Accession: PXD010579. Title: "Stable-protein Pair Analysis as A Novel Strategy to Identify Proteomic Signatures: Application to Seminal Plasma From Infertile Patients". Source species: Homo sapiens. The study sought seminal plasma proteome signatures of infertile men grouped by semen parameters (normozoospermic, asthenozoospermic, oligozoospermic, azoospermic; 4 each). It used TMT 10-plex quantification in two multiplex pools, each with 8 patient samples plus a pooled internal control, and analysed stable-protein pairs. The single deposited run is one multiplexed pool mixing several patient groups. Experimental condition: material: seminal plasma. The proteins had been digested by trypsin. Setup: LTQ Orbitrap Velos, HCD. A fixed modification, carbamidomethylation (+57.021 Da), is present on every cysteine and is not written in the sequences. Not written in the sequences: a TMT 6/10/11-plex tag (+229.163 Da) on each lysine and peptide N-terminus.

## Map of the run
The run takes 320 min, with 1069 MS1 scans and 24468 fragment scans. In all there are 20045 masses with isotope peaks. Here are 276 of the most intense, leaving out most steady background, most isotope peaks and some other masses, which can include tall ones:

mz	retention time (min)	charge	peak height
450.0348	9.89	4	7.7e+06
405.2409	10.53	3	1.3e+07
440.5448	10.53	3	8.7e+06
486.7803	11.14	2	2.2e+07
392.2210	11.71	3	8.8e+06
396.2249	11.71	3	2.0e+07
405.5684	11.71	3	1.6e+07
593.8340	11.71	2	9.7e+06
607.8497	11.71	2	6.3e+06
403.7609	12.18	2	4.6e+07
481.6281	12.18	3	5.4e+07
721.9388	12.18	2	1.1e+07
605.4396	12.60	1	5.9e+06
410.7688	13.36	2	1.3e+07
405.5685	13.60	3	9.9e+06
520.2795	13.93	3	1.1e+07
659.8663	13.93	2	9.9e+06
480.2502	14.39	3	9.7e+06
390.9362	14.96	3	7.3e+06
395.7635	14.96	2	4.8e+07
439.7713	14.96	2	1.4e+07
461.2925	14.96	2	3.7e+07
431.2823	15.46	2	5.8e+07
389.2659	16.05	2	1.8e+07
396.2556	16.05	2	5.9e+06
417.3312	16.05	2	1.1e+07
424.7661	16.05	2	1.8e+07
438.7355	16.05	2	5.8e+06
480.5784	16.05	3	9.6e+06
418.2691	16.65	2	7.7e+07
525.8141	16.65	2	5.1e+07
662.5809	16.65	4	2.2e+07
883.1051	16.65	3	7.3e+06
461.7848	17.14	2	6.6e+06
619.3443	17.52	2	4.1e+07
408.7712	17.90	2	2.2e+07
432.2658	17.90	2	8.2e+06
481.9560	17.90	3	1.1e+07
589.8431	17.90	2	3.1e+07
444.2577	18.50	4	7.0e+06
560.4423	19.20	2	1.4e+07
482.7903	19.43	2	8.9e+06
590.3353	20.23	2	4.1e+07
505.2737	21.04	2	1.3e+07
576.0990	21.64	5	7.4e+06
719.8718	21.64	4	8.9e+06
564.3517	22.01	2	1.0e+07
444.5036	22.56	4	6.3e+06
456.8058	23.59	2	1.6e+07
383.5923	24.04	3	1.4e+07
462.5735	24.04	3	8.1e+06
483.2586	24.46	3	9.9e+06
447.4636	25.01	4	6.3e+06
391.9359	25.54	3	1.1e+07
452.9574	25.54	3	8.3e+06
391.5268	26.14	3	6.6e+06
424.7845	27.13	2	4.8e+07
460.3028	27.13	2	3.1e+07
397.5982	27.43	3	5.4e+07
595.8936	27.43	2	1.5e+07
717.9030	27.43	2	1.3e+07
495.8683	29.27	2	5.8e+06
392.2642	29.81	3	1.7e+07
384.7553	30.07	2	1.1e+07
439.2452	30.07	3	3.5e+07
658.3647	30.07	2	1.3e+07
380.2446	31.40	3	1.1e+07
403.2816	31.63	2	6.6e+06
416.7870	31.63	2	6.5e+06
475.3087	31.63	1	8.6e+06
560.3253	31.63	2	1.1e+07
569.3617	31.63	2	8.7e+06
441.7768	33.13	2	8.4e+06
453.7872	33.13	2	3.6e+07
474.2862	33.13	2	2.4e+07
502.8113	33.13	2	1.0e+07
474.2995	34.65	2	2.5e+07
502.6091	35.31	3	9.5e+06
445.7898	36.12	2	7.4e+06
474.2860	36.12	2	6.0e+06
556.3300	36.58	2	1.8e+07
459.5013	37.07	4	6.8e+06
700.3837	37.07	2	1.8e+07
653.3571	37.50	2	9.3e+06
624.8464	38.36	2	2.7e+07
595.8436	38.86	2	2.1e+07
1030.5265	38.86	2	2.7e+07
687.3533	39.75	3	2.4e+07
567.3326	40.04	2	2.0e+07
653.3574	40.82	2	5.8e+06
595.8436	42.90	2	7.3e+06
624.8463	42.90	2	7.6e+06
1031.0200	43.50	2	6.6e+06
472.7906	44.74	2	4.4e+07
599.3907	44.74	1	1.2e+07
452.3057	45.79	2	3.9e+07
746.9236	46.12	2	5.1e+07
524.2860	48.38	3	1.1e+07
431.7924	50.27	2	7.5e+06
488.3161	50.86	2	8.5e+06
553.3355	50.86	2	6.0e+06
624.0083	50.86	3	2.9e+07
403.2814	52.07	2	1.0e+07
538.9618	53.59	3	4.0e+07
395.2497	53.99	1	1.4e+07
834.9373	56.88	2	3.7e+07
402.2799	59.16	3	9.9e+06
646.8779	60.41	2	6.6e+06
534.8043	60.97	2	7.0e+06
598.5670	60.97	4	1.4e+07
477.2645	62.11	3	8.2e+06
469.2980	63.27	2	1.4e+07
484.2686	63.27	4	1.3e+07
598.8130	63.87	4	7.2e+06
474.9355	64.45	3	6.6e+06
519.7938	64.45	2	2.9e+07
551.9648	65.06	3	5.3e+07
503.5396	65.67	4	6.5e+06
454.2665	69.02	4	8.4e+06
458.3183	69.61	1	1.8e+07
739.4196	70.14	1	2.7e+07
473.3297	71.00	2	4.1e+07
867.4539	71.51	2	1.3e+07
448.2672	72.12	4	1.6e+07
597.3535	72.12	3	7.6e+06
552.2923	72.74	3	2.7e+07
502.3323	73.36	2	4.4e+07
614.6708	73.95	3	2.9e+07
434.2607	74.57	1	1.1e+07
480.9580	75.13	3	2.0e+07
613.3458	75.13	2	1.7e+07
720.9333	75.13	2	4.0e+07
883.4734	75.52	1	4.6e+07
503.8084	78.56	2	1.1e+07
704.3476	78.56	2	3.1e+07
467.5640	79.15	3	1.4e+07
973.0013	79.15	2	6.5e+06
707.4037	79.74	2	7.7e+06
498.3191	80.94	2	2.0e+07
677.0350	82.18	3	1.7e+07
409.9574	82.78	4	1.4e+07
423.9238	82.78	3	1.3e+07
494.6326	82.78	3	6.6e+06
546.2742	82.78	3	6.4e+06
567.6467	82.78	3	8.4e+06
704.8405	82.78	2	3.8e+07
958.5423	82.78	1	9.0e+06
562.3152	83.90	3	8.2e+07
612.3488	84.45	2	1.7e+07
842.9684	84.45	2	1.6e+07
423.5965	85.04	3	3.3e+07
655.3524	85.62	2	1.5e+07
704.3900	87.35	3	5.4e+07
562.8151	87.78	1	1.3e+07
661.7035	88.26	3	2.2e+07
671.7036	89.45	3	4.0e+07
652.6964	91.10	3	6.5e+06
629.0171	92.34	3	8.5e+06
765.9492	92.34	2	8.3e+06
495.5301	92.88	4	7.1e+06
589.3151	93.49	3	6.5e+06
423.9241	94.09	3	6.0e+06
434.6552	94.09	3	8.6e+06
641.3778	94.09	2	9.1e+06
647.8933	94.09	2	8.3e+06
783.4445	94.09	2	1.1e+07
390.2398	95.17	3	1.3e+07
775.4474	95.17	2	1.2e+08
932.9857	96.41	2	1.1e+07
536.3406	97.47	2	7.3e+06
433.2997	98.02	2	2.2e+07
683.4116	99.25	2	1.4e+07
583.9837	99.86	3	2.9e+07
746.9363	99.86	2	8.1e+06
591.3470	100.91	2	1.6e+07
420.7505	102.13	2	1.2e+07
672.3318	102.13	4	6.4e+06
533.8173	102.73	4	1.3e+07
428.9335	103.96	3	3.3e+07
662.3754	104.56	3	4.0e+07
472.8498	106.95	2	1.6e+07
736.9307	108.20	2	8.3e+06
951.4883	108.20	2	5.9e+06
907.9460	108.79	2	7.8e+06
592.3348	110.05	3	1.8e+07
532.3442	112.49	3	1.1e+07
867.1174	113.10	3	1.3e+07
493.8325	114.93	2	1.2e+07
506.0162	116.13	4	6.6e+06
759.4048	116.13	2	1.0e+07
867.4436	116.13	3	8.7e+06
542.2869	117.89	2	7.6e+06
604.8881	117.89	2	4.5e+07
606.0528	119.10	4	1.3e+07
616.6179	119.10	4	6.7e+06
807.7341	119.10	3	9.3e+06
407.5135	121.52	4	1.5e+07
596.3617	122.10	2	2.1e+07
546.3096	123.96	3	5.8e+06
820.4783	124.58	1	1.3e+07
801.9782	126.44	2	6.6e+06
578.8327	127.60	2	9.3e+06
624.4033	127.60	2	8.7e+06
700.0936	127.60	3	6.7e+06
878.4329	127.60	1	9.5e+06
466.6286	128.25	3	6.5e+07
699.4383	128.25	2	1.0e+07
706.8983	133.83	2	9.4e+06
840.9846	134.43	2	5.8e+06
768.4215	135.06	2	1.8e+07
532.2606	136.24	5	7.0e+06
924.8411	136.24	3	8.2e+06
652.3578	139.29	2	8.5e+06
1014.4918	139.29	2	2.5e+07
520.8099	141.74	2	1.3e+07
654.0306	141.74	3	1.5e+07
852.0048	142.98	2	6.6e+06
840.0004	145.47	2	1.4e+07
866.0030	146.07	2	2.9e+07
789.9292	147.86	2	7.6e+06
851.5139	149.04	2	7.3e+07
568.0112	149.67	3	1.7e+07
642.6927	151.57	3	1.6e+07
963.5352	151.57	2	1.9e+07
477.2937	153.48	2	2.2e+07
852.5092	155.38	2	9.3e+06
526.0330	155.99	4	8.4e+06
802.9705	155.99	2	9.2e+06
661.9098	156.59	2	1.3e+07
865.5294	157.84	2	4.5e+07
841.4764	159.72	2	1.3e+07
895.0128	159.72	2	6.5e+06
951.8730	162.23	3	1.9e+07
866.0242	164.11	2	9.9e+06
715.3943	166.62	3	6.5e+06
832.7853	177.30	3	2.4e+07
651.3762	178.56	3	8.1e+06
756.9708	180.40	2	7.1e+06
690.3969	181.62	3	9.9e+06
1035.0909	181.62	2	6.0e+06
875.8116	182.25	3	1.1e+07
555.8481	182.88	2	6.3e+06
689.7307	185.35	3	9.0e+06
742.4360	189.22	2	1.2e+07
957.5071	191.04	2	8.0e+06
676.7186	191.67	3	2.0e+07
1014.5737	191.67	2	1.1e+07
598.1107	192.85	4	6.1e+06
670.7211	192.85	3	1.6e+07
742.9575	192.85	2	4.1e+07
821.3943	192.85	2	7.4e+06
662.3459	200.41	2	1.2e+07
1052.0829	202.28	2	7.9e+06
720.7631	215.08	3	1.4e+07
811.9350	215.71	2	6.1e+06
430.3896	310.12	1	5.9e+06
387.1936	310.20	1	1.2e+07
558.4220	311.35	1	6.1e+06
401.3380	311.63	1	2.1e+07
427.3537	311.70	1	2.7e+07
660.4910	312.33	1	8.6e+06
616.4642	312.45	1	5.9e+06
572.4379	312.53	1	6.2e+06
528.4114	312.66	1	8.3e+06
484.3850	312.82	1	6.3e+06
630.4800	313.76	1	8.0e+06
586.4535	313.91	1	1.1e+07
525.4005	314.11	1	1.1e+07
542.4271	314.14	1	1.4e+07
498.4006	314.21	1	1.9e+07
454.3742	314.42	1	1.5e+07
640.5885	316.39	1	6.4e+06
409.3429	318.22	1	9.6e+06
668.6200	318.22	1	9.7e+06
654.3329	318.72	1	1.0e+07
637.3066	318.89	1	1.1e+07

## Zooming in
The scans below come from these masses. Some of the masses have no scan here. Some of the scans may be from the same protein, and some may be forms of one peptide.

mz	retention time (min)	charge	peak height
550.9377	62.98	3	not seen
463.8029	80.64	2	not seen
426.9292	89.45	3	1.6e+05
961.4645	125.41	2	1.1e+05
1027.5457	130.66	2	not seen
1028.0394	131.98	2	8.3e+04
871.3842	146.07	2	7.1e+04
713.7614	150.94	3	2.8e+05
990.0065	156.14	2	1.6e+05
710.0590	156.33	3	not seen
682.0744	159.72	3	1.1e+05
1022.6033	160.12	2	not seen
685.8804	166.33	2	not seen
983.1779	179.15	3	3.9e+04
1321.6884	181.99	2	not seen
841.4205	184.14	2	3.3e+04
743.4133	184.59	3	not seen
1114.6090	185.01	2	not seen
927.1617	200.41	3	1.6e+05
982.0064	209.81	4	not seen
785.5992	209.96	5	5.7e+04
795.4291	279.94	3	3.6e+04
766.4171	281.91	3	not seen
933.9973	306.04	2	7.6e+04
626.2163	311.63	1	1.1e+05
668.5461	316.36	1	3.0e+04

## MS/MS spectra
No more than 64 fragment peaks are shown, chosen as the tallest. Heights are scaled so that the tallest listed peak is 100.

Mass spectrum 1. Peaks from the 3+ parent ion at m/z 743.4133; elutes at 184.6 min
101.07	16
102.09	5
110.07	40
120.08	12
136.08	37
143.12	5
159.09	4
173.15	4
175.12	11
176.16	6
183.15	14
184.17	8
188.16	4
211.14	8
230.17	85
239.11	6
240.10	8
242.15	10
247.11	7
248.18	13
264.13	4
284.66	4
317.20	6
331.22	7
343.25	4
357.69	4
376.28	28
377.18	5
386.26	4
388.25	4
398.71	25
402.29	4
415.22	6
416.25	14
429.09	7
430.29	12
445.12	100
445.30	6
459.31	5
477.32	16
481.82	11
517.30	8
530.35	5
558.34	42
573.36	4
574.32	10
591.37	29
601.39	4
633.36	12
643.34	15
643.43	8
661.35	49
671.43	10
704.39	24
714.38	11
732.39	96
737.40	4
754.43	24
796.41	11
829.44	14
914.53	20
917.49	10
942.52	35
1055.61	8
Top candidate: WTGSAPILQQYYNTK
Confidence in the match: 90%
Protein: Protein-glutamine gamma-glutamyltransferase 4 (TGM4, P49221)
Identified fragments: 101.07 [Q immonium], 136.08 [Y immonium], 159.09 [W immonium], 183.15 [internal PI-CO], 211.14 [internal PI], 230.17 [intact tag], 242.15 [internal LQ], 376.28 [y1], 388.25 [a1], 416.25 [b1], 459.31 [y2-H2O], 477.32 [y2], 517.30 [b2], 573.36 [y3-H2O], 574.32 [b3], 591.37 [y3], 633.36 [a4], 643.34 [b4-H2O], 661.35 [b4], 704.39 [a5], 714.38 [b5-H2O], 732.39 [b5], 737.40 [parent-H2O+++], 754.43 [y4], 829.44 [b6], 914.53 [a7], 917.49 [y5], 942.52 [b7], 1055.61 [b8]

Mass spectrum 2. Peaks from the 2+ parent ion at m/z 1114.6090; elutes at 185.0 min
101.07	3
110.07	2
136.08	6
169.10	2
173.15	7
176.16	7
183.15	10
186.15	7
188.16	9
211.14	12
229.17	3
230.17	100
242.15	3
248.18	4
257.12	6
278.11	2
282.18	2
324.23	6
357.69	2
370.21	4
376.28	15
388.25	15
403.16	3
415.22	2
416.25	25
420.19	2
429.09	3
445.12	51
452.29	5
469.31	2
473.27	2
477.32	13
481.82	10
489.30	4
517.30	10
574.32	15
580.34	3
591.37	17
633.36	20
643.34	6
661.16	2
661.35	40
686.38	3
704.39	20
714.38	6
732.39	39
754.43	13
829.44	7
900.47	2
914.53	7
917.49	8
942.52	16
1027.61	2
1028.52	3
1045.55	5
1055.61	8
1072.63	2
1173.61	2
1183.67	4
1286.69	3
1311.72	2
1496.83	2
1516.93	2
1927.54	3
The same neutral mass as scan 1, at another charge and at about the same time. Recurring here: scan 1's b6, b7, b8, y1, y2, y3, y4 and y5.
Top candidate: WTGSAPILQQYYNTK
Confidence in the match: 99%
Protein: Protein-glutamine gamma-glutamyltransferase 4 (TGM4, P49221)
Identified fragments: 101.07 [Q immonium], 136.08 [Y immonium], 169.10 [internal AP], 183.15 [internal PI-CO], 211.14 [internal PI], 230.17 [intact tag], 242.15 [internal LQ], 257.12 [internal QQ], 278.11 [internal YN], 282.18 [internal API], 324.23 [internal PIL], 370.21 [internal LQQ], 376.28 [y1], 388.25 [a1], 416.25 [b1], 420.19 [internal QQY], 452.29 [internal PILQ], 477.32 [y2], 489.30 [a2], 517.30 [b2], 574.32 [b3], 580.34 [internal PILQQ], 591.37 [y3], 633.36 [a4], 643.34 [b4-H2O], 661.35 [b4], 704.39 [a5], 714.38 [b5-H2O], 732.39 [b5], 754.43 [y4], 829.44 [b6], 900.47 [y5-NH3], 914.53 [a7], 917.49 [y5], 942.52 [b7], 1027.61 [a8], 1028.52 [y6-NH3], 1045.55 [y6], 1055.61 [b8], 1173.61 [y7], 1183.67 [b9], 1286.69 [y8], 1311.72 [b10], 1496.83 [y10]

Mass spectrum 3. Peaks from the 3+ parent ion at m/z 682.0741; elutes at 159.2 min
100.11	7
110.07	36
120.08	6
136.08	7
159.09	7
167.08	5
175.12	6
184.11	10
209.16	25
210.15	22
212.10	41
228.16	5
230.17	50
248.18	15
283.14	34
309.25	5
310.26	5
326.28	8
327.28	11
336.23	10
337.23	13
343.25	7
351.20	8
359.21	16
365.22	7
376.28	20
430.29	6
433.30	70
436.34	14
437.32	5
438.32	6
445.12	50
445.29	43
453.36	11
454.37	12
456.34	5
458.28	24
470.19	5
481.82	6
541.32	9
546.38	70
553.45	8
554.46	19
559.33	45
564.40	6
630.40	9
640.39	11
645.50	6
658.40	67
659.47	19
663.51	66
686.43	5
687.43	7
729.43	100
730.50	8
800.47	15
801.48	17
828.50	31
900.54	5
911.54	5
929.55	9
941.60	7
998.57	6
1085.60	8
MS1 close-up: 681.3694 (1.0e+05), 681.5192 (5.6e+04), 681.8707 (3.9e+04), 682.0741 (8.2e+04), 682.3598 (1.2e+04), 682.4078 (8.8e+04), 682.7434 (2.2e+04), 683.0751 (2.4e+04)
Top candidate: EVTVAVTSSPNAILGK
Confidence in the match: 99%
Protein: Protein-glutamine gamma-glutamyltransferase 4 (TGM4, P49221)
Identified fragments: 184.11 [internal PN-CO], 212.10 [internal PN], 230.17 [intact tag], 283.14 [internal PNA], 359.21 [b1], 376.28 [y1], 430.29 [a2], 433.30 [y2], 458.28 [b2], 541.32 [b3-H2O], 546.38 [y3], 559.33 [b3], 630.40 [a4], 640.39 [b4-H2O], 658.40 [b4], 659.47 [y4], 729.43 [b5], 730.50 [y5], 828.50 [b6], 911.54 [b7-H2O], 929.55 [b7], 941.60 [y7], 998.57 [b8-H2O], 1085.60 [b9-H2O]

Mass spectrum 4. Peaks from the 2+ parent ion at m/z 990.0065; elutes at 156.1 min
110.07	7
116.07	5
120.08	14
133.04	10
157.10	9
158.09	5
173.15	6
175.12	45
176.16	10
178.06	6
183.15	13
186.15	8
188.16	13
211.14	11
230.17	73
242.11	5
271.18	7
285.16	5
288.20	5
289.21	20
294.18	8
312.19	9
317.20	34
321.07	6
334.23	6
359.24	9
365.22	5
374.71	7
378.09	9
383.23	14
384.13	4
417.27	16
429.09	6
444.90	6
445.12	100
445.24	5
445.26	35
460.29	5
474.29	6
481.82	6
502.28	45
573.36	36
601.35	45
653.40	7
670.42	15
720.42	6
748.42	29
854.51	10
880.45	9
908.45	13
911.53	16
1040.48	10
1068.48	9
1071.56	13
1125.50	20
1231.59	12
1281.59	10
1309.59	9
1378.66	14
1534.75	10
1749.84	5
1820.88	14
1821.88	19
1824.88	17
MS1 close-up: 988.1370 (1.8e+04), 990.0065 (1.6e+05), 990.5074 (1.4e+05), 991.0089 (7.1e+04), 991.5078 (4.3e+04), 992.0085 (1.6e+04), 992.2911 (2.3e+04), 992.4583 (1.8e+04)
Top candidate: SQGVFCCGPSPLTAIR
Confidence in the match: 99%
Protein: Protein-glutamine gamma-glutamyltransferase 4 (TGM4, P49221)
Identified fragments: 120.08 [F immonium], 133.04 [C(cam) immonium], 157.10 [internal GV], 158.09 [y1-NH3], 175.12 [y1], 183.15 [internal PL-CO], 211.14 [internal PL], 230.17 [intact tag], 242.11 [internal GPS], 271.18 [y2-NH3], 285.16 [internal QGV], 288.20 [y2], 289.21 [a1], 294.18 [internal PLT-H2O], 312.19 [internal PLT], 317.20 [b1], 321.07 [internal CC], 359.24 [y3], 378.09 [internal CCG], 383.23 [internal PLTA], 417.27 [a2], 445.26 [b2], 460.29 [y4], 474.29 [a3], 502.28 [b3], 573.36 [a4], 601.35 [b4], 653.40 [y6-NH3], 670.42 [y6], 720.42 [a5], 748.42 [b5], 854.51 [y8], 880.45 [a6], 908.45 [b6], 911.53 [y9], 1040.48 [a7], 1068.48 [b7], 1071.56 [y10], 1125.50 [b8], 1231.59 [y11], 1281.59 [a10], 1309.59 [b10], 1378.66 [y12], 1534.75 [y14]

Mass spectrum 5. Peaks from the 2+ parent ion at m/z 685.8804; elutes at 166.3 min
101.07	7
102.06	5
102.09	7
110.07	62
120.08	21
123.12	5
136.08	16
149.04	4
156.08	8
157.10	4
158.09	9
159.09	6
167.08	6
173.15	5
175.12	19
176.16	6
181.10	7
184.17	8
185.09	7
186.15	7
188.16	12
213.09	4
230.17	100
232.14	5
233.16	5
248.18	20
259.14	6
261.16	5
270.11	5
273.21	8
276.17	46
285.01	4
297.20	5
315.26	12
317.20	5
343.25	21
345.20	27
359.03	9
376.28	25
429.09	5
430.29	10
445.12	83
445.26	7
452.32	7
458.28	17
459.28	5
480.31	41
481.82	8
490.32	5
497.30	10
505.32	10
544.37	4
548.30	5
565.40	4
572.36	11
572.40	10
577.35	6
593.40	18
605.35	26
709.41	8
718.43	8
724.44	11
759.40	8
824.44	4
Top candidate: DIFIVYDTR
Confidence in the match: 99%
Protein: Protein-glutamine gamma-glutamyltransferase 4 (TGM4, P49221)
Identified fragments: 120.08 [F immonium], 136.08 [Y immonium], 158.09 [y1-NH3], 175.12 [y1], 230.17 [intact tag], 259.14 [y2-NH3], 276.17 [y2], 317.20 [a1], 345.20 [b1], 430.29 [a2], 458.28 [b2], 577.35 [a3], 605.35 [b3], 718.43 [b4]

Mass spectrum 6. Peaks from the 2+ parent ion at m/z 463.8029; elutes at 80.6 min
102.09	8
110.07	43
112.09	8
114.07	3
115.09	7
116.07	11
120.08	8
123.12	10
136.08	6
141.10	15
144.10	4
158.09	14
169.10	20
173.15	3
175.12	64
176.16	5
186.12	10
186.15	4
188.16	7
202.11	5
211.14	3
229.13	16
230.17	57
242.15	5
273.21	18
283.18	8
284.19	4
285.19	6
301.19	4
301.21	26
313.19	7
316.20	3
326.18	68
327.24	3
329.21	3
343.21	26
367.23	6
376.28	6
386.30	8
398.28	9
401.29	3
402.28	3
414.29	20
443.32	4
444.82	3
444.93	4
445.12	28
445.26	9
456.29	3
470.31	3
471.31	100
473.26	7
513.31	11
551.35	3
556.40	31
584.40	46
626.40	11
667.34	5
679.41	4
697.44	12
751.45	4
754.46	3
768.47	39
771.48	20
Top candidate: ALGIPAR
Confidence in the match: 95%
Protein: Protein-glutamine gamma-glutamyltransferase 4 (TGM4, P49221)
Identified fragments: 112.09 [R-NH3 immonium], 141.10 [internal PA-CO], 158.09 [y1-NH3], 169.10 [internal PA], 175.12 [y1], 211.14 [internal IP], 229.13 [y2-NH3], 230.17 [intact tag], 273.21 [a1], 301.21 [b1], 326.18 [y3-NH3], 343.21 [y3], 386.30 [a2], 414.29 [b2], 443.32 [a3], 456.29 [y4], 471.31 [b3], 513.31 [y5], 556.40 [a4], 584.40 [b4], 626.40 [y6]

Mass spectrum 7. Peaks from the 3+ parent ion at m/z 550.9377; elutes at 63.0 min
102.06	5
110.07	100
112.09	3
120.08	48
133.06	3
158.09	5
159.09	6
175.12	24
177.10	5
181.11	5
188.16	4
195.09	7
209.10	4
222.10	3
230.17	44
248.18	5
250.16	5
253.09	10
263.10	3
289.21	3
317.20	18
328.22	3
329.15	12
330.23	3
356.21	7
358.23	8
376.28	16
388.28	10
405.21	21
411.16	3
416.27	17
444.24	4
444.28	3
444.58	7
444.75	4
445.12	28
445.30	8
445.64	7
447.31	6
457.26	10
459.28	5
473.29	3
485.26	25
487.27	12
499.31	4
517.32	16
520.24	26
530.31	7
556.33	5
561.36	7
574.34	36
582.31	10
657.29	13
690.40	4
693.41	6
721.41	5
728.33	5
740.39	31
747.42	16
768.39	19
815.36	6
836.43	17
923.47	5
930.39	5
Top candidate: SVTGFDSAHDTER
Confidence in the match: 99%
Protein: Protein-glutamine gamma-glutamyltransferase 4 (TGM4, P49221)
Identified fragments: 102.06 [E immonium], 110.07 [H immonium], 112.09 [R-NH3 immonium], 120.08 [F immonium], 158.09 [y1-NH3], 175.12 [y1], 181.11 [internal AH-CO], 209.10 [internal AH], 230.17 [intact tag], 253.09 [internal HD], 263.10 [internal FD], 289.21 [a1], 317.20 [b1], 329.15 [y5++], 388.28 [a2], 405.21 [y3], 411.16 [internal DSAH], 416.27 [b2], 499.31 [b3-H2O], 517.32 [b3], 520.24 [y4], 556.33 [b4-H2O], 574.34 [b4], 657.29 [y5], 693.41 [a5], 721.41 [b5], 728.33 [y6], 815.36 [y7], 836.43 [b6], 923.47 [b7], 930.39 [y8]

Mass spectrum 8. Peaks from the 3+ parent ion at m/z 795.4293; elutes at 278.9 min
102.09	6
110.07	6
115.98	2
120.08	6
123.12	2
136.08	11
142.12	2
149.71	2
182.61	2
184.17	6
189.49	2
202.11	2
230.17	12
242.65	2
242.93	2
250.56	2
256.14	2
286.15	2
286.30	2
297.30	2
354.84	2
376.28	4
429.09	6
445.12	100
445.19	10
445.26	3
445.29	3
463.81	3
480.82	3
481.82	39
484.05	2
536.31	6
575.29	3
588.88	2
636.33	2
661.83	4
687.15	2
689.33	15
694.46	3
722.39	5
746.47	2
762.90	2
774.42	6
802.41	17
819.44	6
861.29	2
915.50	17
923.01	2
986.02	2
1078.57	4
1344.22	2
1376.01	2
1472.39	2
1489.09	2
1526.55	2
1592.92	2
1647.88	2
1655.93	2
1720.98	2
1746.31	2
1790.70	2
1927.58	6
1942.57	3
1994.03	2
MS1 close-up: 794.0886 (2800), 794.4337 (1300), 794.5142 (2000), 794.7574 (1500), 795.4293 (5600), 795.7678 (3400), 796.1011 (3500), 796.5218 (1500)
Top candidate: SEENILYLLFNPWCK
Confidence in the match: 99%
Protein: Protein-glutamine gamma-glutamyltransferase 4 (TGM4, P49221)
Identified fragments: 120.08 [F immonium], 136.08 [Y immonium], 230.17 [intact tag], 376.28 [y1], 536.31 [y2], 575.29 [b3], 689.33 [b4], 722.39 [y3], 774.42 [a5], 802.41 [b5], 819.44 [y4], 915.50 [b6], 1078.57 [b7]

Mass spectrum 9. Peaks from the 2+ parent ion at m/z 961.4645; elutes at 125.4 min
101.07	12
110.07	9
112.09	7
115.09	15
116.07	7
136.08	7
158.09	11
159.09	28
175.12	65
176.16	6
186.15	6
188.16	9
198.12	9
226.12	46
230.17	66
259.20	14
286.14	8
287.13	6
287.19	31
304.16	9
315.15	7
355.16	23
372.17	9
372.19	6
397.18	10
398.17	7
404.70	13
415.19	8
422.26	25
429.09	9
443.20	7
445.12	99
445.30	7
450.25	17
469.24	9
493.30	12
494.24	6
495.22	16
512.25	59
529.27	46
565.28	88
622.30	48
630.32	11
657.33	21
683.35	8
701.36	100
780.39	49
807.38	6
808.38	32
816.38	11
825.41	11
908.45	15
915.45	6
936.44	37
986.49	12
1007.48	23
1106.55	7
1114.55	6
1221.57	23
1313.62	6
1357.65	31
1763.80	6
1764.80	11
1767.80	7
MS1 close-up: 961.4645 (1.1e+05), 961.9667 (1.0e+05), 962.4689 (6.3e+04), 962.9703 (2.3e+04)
Top candidate: GYDGWQAVDATPQER
Confidence in the match: 99%
Protein: Protein-glutamine gamma-glutamyltransferase 4 (TGM4, P49221)
Identified fragments: 101.07 [Q immonium], 112.09 [R-NH3 immonium], 136.08 [Y immonium], 158.09 [y1-NH3], 159.09 [W immonium], 175.12 [y1], 198.12 [internal PQ-CO], 226.12 [internal PQ], 230.17 [intact tag], 259.20 [a1], 286.14 [internal AVD], 287.13 [y2-NH3], 287.19 [b1], 304.16 [y2], 315.15 [internal WQ], 355.16 [internal PQE], 372.17 [internal GWQ], 415.19 [y3-NH3], 422.26 [a2], 443.20 [internal GWQA], 450.25 [b2], 512.25 [y4-NH3], 529.27 [y4], 565.28 [b3], 622.30 [b4], 630.32 [y5], 683.35 [y6-H2O], 701.36 [y6], 780.39 [a5], 808.38 [b5], 816.38 [y7], 908.45 [a6], 915.45 [y8], 936.44 [b6], 986.49 [y9], 1007.48 [b7], 1106.55 [b8], 1114.55 [y10], 1221.57 [b9], 1357.65 [y12]

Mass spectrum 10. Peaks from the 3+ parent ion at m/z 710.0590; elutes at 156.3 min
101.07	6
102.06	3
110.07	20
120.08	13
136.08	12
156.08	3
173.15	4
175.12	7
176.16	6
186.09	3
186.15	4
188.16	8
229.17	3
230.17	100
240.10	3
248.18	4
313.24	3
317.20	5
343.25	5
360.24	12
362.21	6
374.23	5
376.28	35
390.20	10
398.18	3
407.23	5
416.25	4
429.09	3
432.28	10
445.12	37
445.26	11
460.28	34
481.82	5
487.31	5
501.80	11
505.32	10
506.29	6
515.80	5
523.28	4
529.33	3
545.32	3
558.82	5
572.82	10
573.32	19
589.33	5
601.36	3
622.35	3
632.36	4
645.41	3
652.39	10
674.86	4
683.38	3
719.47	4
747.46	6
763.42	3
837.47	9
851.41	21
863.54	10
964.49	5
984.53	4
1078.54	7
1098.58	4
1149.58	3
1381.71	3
Top candidate: CKPWNFGQFEK
Confidence in the match: 99%
Protein: Protein-glutamine gamma-glutamyltransferase 4 (TGM4, P49221)
Identified fragments: 101.07 [Q immonium], 102.06 [E immonium], 120.08 [F immonium], 230.17 [intact tag], 362.21 [a1], 374.23 [b2++], 376.28 [y1], 390.20 [b1], 398.18 [internal PWN], 487.31 [y2-H2O], 505.32 [y2], 515.80 [b4++], 572.82 [b5++], 652.39 [y3], 674.86 [b7++], 719.47 [a2], 747.46 [b2], 763.42 [y4-NH3], 837.47 [y5], 984.53 [y6], 1098.58 [y7], 1381.71 [y9]

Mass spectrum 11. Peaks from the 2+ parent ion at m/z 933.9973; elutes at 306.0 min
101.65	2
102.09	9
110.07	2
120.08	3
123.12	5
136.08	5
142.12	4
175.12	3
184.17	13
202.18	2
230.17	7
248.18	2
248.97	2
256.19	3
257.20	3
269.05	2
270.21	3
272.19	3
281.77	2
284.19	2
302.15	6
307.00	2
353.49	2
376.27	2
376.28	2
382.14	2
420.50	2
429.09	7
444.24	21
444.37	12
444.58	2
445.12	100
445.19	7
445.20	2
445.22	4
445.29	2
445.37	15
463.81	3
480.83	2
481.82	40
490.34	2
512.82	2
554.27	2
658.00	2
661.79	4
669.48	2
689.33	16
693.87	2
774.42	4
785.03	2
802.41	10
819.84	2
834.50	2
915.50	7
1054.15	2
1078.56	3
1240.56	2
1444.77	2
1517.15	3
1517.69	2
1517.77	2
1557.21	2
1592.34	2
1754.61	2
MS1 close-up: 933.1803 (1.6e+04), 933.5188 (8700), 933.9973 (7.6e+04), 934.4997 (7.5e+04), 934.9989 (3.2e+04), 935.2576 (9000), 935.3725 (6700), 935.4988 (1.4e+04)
Top candidate: SEENILYLLFNPW
Confidence in the match: 45%
Protein: Protein-glutamine gamma-glutamyltransferase 4 (TGM4, P49221), if the peptide is right
Identified fragments: 120.08 [F immonium], 136.08 [Y immonium], 230.17 [intact tag], 302.15 [y2], 689.33 [b4], 774.42 [a5], 802.41 [b5], 915.50 [b6], 1078.56 [b7]

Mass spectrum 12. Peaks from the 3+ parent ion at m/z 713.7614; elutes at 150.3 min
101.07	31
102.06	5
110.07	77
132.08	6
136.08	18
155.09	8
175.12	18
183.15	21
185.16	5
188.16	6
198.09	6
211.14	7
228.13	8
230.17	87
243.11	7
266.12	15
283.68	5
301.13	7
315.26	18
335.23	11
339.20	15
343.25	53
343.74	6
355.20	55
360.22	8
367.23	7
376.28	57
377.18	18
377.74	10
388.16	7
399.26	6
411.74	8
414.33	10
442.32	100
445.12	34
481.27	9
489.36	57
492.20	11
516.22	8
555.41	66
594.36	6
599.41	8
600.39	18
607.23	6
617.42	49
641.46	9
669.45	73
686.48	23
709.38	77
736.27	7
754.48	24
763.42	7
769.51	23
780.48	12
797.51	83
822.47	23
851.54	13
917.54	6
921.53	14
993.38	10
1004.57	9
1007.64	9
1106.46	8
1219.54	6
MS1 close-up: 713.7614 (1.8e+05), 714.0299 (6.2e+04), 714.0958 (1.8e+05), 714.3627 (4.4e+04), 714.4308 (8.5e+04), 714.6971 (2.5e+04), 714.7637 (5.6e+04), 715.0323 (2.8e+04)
Top candidate: LVLNQPLQSYHQLK
Confidence in the match: 99%
Protein: Protein-glutamine gamma-glutamyltransferase 4 (TGM4, P49221)
Identified fragments: 101.07 [Q immonium], 110.07 [H immonium], 136.08 [Y immonium], 183.15 [internal PL-CO], 211.14 [internal PL], 228.13 [internal LN], 230.17 [intact tag], 243.11 [internal NQ], 266.12 [internal HQ], 301.13 [internal YH], 315.26 [a1], 339.20 [internal QPL], 343.25 [b1], 376.28 [y1], 377.74 [y4++], 388.16 [internal SYH], 414.33 [a2], 442.32 [b2], 489.36 [y2], 516.22 [internal QSYH], 555.41 [b3], 599.41 [y3-H2O], 600.39 [y3-NH3], 617.42 [y3], 641.46 [a4], 669.45 [b4], 754.48 [y4], 769.51 [a5], 780.48 [b5-NH3], 797.51 [b5], 917.54 [y5], 1004.57 [y6], 1007.64 [b7]

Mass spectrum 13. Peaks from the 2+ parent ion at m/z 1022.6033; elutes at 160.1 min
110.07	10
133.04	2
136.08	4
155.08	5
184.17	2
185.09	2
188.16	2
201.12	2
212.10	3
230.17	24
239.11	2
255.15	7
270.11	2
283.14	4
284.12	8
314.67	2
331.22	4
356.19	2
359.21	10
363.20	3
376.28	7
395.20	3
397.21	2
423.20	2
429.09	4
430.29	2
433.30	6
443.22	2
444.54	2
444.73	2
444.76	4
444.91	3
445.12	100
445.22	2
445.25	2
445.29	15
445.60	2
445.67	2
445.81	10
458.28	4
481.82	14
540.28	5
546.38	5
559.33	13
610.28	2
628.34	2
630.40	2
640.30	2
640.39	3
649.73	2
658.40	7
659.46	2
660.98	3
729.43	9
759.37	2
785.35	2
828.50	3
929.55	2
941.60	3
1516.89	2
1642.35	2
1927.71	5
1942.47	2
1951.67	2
Same neutral mass as scan 3, at another charge. Shared peaks include scan 3's b5, b6, b7, y1, y2, y3, y4 and y7.
Top candidate: EVTVAVTSSPNAILGK
Confidence in the match: 99%
Protein: Protein-glutamine gamma-glutamyltransferase 4 (TGM4, P49221)
Identified fragments: 230.17 [intact tag], 283.14 [internal PNA], 331.22 [a1], 359.21 [b1], 376.28 [y1], 430.29 [a2], 433.30 [y2], 458.28 [b2], 546.38 [y3], 559.33 [b3], 630.40 [a4], 640.39 [b4-H2O], 658.40 [b4], 659.46 [y4], 729.43 [b5], 828.50 [b6], 929.55 [b7], 941.60 [y7]

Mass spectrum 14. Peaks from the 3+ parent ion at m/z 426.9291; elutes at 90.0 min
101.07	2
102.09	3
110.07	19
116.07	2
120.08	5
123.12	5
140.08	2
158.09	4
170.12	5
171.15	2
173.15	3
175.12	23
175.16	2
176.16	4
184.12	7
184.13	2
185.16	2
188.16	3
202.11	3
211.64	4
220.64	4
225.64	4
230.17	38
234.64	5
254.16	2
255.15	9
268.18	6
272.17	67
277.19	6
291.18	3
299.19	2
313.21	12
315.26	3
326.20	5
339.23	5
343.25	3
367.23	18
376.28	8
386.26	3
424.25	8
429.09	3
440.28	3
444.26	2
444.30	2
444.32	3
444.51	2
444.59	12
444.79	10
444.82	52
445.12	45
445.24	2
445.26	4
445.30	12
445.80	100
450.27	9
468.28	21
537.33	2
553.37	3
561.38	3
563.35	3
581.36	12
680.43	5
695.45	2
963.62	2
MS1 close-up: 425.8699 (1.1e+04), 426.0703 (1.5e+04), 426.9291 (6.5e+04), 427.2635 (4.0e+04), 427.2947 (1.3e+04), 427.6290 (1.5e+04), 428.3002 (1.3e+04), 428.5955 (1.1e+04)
Top candidate: HTLVVLDPR
Confidence in the match: 99%
Protein: Protein-glutamine gamma-glutamyltransferase 4 (TGM4, P49221)
Identified fragments: 110.07 [H immonium], 158.09 [y1-NH3], 175.12 [y1], 184.12 [b1++], 225.64 [b2-H2O++], 230.17 [intact tag], 234.64 [b2++], 254.16 [y2-H2O], 255.15 [y2-NH3], 272.17 [y2], 291.18 [b3++], 339.23 [a1], 367.23 [b1], 440.28 [a2], 450.27 [b2-H2O], 468.28 [b2], 553.37 [a3], 563.35 [b3-H2O], 581.36 [b3], 680.43 [b4]

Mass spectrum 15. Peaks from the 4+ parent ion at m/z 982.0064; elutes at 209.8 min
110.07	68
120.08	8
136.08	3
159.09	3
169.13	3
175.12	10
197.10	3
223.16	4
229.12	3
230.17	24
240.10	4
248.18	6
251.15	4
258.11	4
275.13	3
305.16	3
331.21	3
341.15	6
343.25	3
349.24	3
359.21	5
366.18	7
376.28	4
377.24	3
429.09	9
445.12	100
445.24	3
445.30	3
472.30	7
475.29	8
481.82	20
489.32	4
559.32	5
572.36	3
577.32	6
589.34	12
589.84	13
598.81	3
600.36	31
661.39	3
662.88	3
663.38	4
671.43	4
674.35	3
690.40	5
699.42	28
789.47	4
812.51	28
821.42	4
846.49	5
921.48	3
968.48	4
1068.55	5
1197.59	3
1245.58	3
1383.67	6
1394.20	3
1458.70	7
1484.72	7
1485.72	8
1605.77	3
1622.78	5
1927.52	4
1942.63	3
Top candidate: ELQVLHIDFLNQDNAVSHHTWEFQTSSPVFR selected as M+1
Confidence in the match: 80%
Protein: Protein-glutamine gamma-glutamyltransferase 4 (TGM4, P49221), if the peptide is right
Identified fragments: 110.07 [H immonium], 120.08 [F immonium], 159.09 [W immonium], 175.12 [y1], 223.16 [internal LH-CO], 229.12 [internal ID], 230.17 [intact tag], 251.15 [internal LH], 275.13 [internal HH], 305.16 [y2-NH3], 359.21 [b1], 366.18 [internal HID], 472.30 [b2], 475.29 [b6++], 572.36 [a3], 589.34 [b8++], 589.84 [b8++ iso1], 600.36 [b3], 662.88 [b9++], 663.38 [b9++ iso1], 671.43 [a4], 699.42 [b4], 812.51 [b5], 921.48 [y8], 1068.55 [y9], 1197.59 [y10], 1383.67 [y11], 1484.72 [y12], 1485.72 [y12 iso1]

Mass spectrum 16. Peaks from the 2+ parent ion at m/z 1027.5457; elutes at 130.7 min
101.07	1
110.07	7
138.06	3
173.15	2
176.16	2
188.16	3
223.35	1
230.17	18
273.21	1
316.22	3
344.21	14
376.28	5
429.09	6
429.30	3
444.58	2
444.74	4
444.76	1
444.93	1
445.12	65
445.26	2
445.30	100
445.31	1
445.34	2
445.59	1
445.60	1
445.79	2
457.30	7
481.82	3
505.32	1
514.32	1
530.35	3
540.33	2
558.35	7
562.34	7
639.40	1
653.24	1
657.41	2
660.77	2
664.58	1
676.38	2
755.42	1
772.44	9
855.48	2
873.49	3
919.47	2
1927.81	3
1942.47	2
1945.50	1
Top candidate: NLTVDTYVNENGEK
Confidence in the match: 99%
Protein: Protein-glutamine gamma-glutamyltransferase 4 (TGM4, P49221)
Identified fragments: 230.17 [intact tag], 316.22 [a1], 344.21 [b1], 376.28 [y1], 429.30 [a2], 457.30 [b2], 505.32 [y2], 530.35 [a3], 540.33 [b3-H2O], 558.35 [b3], 562.34 [y3], 639.40 [b4-H2O], 657.41 [b4], 676.38 [y4], 755.42 [b5-NH3], 772.44 [b5], 855.48 [b6-H2O], 873.49 [b6], 919.47 [y6]

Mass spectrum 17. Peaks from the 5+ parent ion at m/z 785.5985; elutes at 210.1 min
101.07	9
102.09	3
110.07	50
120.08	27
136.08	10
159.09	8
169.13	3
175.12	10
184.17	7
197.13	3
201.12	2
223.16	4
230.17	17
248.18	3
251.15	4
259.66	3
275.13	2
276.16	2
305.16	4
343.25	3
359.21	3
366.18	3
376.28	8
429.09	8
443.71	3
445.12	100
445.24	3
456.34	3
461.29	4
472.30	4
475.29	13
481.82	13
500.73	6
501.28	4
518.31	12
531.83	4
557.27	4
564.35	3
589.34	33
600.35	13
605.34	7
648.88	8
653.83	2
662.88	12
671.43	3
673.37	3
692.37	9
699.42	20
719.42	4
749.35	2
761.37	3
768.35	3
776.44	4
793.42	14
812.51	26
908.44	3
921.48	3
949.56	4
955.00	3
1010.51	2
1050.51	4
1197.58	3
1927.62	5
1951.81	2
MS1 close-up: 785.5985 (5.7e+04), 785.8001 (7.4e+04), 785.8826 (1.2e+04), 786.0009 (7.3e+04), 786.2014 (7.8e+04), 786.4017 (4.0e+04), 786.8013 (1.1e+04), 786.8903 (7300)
Top candidate: ELQVLHIDFLNQDNAVSHHTWEFQTSSPVFR
Confidence in the match: 99%
Protein: Protein-glutamine gamma-glutamyltransferase 4 (TGM4, P49221)
Identified fragments: 101.07 [Q immonium], 110.07 [H immonium], 120.08 [F immonium], 159.09 [W immonium], 169.13 [internal PV-CO], 175.12 [y1], 197.13 [internal PV], 223.16 [internal LH-CO], 230.17 [intact tag], 251.15 [internal LH], 259.66 [y4++], 275.13 [internal HH], 305.16 [y2-NH3], 359.21 [b1], 366.18 [internal HID], 472.30 [b2], 475.29 [b6++], 501.28 [y4-NH3], 518.31 [y4], 531.83 [b7++], 589.34 [b8++], 600.35 [b3], 605.34 [y5], 662.88 [b9++], 671.43 [a4], 692.37 [y6], 699.42 [b4], 719.42 [b10++], 776.44 [b11++], 793.42 [y7], 812.51 [b5], 921.48 [y8], 949.56 [b6], 955.00 [b14++], 1197.58 [y10]

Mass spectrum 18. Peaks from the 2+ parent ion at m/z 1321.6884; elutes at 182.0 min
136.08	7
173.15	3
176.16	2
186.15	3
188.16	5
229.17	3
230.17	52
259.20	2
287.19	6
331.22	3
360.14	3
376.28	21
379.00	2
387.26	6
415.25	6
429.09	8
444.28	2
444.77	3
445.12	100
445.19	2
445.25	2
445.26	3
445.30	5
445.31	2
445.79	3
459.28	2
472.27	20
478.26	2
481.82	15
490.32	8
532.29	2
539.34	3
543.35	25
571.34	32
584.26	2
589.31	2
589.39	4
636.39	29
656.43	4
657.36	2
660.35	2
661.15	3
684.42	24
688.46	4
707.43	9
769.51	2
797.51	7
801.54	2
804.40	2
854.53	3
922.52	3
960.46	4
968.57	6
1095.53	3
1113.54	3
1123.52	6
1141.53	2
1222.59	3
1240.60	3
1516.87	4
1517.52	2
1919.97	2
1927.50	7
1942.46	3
Top candidate: GQGVLIGNWTGDYEGGTAPYK selected as M+1
Confidence in the match: 99%
Protein: Protein-glutamine gamma-glutamyltransferase 4 (TGM4, P49221)
Identified fragments: 136.08 [Y immonium], 230.17 [intact tag], 259.20 [a1], 287.19 [b1], 376.28 [y1], 387.26 [a2], 415.25 [b2], 444.28 [a3], 472.27 [b3], 539.34 [y2], 543.35 [a4], 571.34 [b4], 636.39 [y3], 656.43 [a5], 684.42 [b5], 707.43 [y4], 769.51 [a6], 797.51 [b6], 854.53 [b7], 922.52 [y7], 968.57 [b8]

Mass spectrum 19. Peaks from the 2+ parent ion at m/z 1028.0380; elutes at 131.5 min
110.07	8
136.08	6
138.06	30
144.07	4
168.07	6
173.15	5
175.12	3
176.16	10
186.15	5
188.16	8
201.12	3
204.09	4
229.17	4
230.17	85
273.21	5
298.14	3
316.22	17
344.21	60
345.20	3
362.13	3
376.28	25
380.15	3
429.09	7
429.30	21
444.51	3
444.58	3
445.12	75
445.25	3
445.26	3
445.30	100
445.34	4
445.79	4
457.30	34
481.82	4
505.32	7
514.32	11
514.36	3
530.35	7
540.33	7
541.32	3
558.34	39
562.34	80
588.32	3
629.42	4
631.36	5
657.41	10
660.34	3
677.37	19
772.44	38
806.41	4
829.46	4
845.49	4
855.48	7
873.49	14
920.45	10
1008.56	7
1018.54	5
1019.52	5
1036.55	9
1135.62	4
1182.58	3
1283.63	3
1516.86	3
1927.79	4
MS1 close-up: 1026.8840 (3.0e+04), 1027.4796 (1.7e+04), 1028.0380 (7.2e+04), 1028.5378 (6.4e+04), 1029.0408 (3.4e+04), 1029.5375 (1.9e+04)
Against scan 16, this peptide measures about 0.98 Da heavier. Shared peaks include that scan's b2, b3, b4, b5, b6, y1, y2 and y3. Moved by the same mass: that scan's y4 to 677.37, y6 to 920.45.
Top candidate: NLTVDTYVNEN(deam)GEK
Confidence in the match: 99%
Protein: Protein-glutamine gamma-glutamyltransferase 4 (TGM4, P49221)
Identified fragments: 136.08 [Y immonium], 201.12 [internal TV], 230.17 [intact tag], 316.22 [a1], 344.21 [b1], 362.13 [internal DTY-H2O], 376.28 [y1], 380.15 [internal DTY], 429.30 [a2], 457.30 [b2], 505.32 [y2], 530.35 [a3], 540.33 [b3-H2O], 541.32 [b3-NH3], 558.34 [b3], 562.34 [y3], 629.42 [a4], 657.41 [b4], 660.34 [y4-NH3], 677.37 [y4], 772.44 [b5], 806.41 [y5], 845.49 [a6], 855.48 [b6-H2O], 873.49 [b6], 920.45 [y6], 1008.56 [a7], 1018.54 [b7-H2O], 1019.52 [y7], 1036.55 [b7], 1135.62 [b8], 1182.58 [y8], 1283.63 [y9]

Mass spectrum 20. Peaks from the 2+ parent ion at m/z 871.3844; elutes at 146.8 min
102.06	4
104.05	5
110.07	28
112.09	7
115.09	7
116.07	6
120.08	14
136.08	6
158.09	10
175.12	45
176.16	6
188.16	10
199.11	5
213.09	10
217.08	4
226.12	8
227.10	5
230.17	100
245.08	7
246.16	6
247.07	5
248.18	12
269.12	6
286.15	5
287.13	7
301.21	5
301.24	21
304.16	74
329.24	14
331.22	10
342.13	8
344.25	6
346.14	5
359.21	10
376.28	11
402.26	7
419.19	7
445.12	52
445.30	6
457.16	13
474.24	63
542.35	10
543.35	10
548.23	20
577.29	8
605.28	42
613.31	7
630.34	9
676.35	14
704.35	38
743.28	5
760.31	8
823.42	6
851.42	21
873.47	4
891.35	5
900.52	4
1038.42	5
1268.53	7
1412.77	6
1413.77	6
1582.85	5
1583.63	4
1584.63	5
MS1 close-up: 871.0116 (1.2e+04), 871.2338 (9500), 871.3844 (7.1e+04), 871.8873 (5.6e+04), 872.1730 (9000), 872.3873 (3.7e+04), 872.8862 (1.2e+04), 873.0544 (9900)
Top candidate: EDMVFMPDEDER
Confidence in the match: 99%
Protein: Protein-glutamine gamma-glutamyltransferase 4 (TGM4, P49221)
Identified fragments: 102.06 [E immonium], 104.05 [M immonium], 112.09 [R-NH3 immonium], 120.08 [F immonium], 158.09 [y1-NH3], 175.12 [y1], 213.09 [internal PD], 217.08 [internal DE-CO], 230.17 [intact tag], 245.08 [internal DE], 247.07 [internal DM], 286.15 [y2-H2O], 287.13 [y2-NH3], 304.16 [y2], 331.22 [a1], 342.13 [internal PDE], 346.14 [internal DMV], 359.21 [b1], 419.19 [y3], 457.16 [internal PDED], 474.24 [b2], 548.23 [y4], 577.29 [a3], 605.28 [b3], 676.35 [a4], 704.35 [b4], 743.28 [y6-NH3], 760.31 [y6], 823.42 [a5], 851.42 [b5], 891.35 [y7], 1038.42 [y8], 1268.53 [y10]

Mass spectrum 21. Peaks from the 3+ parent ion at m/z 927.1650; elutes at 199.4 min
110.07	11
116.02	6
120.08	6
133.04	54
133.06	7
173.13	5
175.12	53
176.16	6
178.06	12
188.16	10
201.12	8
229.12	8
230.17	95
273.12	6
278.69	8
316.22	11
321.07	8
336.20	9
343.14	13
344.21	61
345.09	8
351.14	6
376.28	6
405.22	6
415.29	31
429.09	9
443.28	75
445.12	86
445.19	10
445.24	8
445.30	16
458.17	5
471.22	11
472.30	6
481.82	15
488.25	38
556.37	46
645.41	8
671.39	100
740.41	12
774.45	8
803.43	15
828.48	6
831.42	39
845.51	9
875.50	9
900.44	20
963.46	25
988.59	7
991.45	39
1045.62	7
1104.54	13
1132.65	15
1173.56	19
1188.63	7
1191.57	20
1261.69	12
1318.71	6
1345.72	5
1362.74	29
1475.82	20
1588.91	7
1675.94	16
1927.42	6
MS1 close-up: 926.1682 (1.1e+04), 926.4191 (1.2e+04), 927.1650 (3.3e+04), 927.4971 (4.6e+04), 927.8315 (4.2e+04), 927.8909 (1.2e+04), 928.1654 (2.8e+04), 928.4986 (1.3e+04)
Top candidate: NVLDCCISLLTESSLKPTDR
Confidence in the match: 99%
Protein: Protein-glutamine gamma-glutamyltransferase 4 (TGM4, P49221)
Identified fragments: 133.04 [C(cam) immonium], 173.13 [internal IS-CO], 175.12 [y1], 201.12 [internal IS], 229.12 [internal LD], 230.17 [intact tag], 273.12 [y2-NH3], 316.22 [a1], 321.07 [internal CC], 344.21 [b1], 415.29 [a2], 443.28 [b2], 471.22 [y4-NH3], 488.25 [y4], 556.37 [b3], 645.41 [internal SSLK], 671.39 [b4], 803.43 [a5], 828.48 [y5-NH3], 831.42 [b5], 845.51 [y5], 963.46 [a6], 991.45 [b6], 1045.62 [y7], 1104.54 [b7], 1132.65 [y8], 1173.56 [b8-H2O], 1191.57 [b8], 1261.69 [y9], 1345.72 [y10-NH3], 1362.74 [y10], 1475.82 [y11], 1588.91 [y12], 1675.94 [y13]

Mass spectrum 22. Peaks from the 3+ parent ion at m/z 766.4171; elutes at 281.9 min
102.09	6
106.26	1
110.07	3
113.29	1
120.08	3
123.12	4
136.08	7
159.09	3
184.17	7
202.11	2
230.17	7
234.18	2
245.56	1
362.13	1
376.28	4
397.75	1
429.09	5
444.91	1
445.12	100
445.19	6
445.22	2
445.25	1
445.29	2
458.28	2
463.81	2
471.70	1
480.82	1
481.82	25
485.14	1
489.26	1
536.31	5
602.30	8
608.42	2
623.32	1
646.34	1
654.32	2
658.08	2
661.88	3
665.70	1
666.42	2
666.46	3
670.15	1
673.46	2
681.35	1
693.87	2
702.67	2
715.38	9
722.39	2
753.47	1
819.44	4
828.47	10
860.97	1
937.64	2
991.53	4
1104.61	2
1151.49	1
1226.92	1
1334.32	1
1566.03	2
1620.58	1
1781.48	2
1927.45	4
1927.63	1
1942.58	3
Compared with scan 8, this peptide measures about 87.04 Da lighter. The peaks in common include scan 8's y1, y2, y3 and y4. Moved by the same mass: that scan's b4 to 602.30 (b3 here), b5 to 715.38 (b4 here), b6 to 828.47 (b5 here), b7 to 991.53 (b6 here).
Top candidate: EENILYLLFNPWCK
Confidence in the match: 99%
Protein: Protein-glutamine gamma-glutamyltransferase 4 (TGM4, P49221)
Identified fragments: 120.08 [F immonium], 136.08 [Y immonium], 159.09 [W immonium], 230.17 [intact tag], 376.28 [y1], 536.31 [y2], 602.30 [b3], 715.38 [b4], 722.39 [y3], 819.44 [y4], 828.47 [b5], 991.53 [b6], 1104.61 [b7]

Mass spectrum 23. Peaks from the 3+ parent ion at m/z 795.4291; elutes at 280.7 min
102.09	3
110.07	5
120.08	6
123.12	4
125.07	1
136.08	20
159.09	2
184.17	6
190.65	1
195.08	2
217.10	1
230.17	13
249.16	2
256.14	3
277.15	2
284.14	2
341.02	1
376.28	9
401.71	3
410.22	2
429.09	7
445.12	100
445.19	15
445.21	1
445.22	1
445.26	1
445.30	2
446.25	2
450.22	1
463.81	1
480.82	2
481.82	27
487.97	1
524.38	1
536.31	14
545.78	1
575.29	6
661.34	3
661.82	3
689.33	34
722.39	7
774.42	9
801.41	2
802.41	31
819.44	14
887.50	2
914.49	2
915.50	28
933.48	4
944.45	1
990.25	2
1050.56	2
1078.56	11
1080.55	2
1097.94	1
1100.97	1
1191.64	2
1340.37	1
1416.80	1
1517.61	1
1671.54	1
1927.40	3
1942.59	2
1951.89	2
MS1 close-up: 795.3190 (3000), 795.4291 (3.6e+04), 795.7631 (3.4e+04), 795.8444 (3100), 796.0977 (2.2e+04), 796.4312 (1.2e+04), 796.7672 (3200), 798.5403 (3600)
The same precursor as scan 8, but 2 min later. Shared peaks include that scan's b4, b5, b6, b7, y1, y2, y3 and y4.
Top candidate: SEENILYLLFNPWCK
Confidence in the match: 99%
Protein: Protein-glutamine gamma-glutamyltransferase 4 (TGM4, P49221)
Identified fragments: 120.08 [F immonium], 136.08 [Y immonium], 159.09 [W immonium], 230.17 [intact tag], 249.16 [internal LY-CO], 256.14 [internal PW-CO], 277.15 [internal LY], 284.14 [internal PW], 376.28 [y1], 401.71 [y4-NH3++], 410.22 [y4++], 446.25 [b2], 536.31 [y2], 575.29 [b3], 661.34 [a4], 689.33 [b4], 722.39 [y3], 774.42 [a5], 802.41 [b5], 819.44 [y4], 887.50 [a6], 915.50 [b6], 933.48 [y5], 1050.56 [a7], 1078.56 [b7], 1080.55 [y6], 1191.64 [b8]

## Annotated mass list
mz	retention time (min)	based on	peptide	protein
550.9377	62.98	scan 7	SVTGFDSAHDTER	TGM4
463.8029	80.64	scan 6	ALGIPAR	TGM4
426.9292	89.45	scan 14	HTLVVLDPR	TGM4
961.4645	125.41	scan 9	GYDGWQAVDATPQER	TGM4
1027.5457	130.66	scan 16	NLTVDTYVNENGEK	TGM4
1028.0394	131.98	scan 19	NLTVDTYVNEN(deam)GEK	TGM4
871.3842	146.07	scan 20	EDMVFMPDEDER	TGM4
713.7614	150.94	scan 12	LVLNQPLQSYHQLK	TGM4
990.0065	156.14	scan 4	SQGVFCCGPSPLTAIR	TGM4
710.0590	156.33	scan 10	CKPWNFGQFEK	TGM4
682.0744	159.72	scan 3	EVTVAVTSSPNAILGK	TGM4
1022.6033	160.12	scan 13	EVTVAVTSSPNAILGK	TGM4
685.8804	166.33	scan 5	DIFIVYDTR	TGM4
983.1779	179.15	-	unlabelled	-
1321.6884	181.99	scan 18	GQGVLIGNWTGDYEGGTAPYK selected as M+1	TGM4
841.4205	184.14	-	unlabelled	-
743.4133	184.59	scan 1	WTGSAPILQQYYNTK	TGM4
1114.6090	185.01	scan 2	WTGSAPILQQYYNTK	TGM4
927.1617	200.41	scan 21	NVLDCCISLLTESSLKPTDR	TGM4
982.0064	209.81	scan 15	ELQVLHIDFLNQDNAVSHHTWEFQTSSPVFR selected as M+1 (uncertain)	TGM4, if the peptide is right
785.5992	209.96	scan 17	ELQVLHIDFLNQDNAVSHHTWEFQTSSPVFR	TGM4
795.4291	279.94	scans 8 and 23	SEENILYLLFNPWCK	TGM4
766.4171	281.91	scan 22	EENILYLLFNPWCK	TGM4
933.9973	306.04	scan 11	SEENILYLLFNPW (only a guess)	TGM4, if the peptide is right
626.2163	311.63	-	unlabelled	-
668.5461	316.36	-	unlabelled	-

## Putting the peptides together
- Scans 1, 2, 3, 4, 5, 6, 7, 8, 9, 10, 12, 13, 14, 16, 17, 18, 19, 20, 21, 22 and 23: 17 peptides of Protein-glutamine gamma-glutamyltransferase 4 (TGM4, P49221). These scans cover residues 7-37, 46-59, 73-81, 100-115, 129-155, 176-206, 225-260, 281-314, 342-372 and 375-383 of its 684 residues. Scans 11 and 15 may belong here too.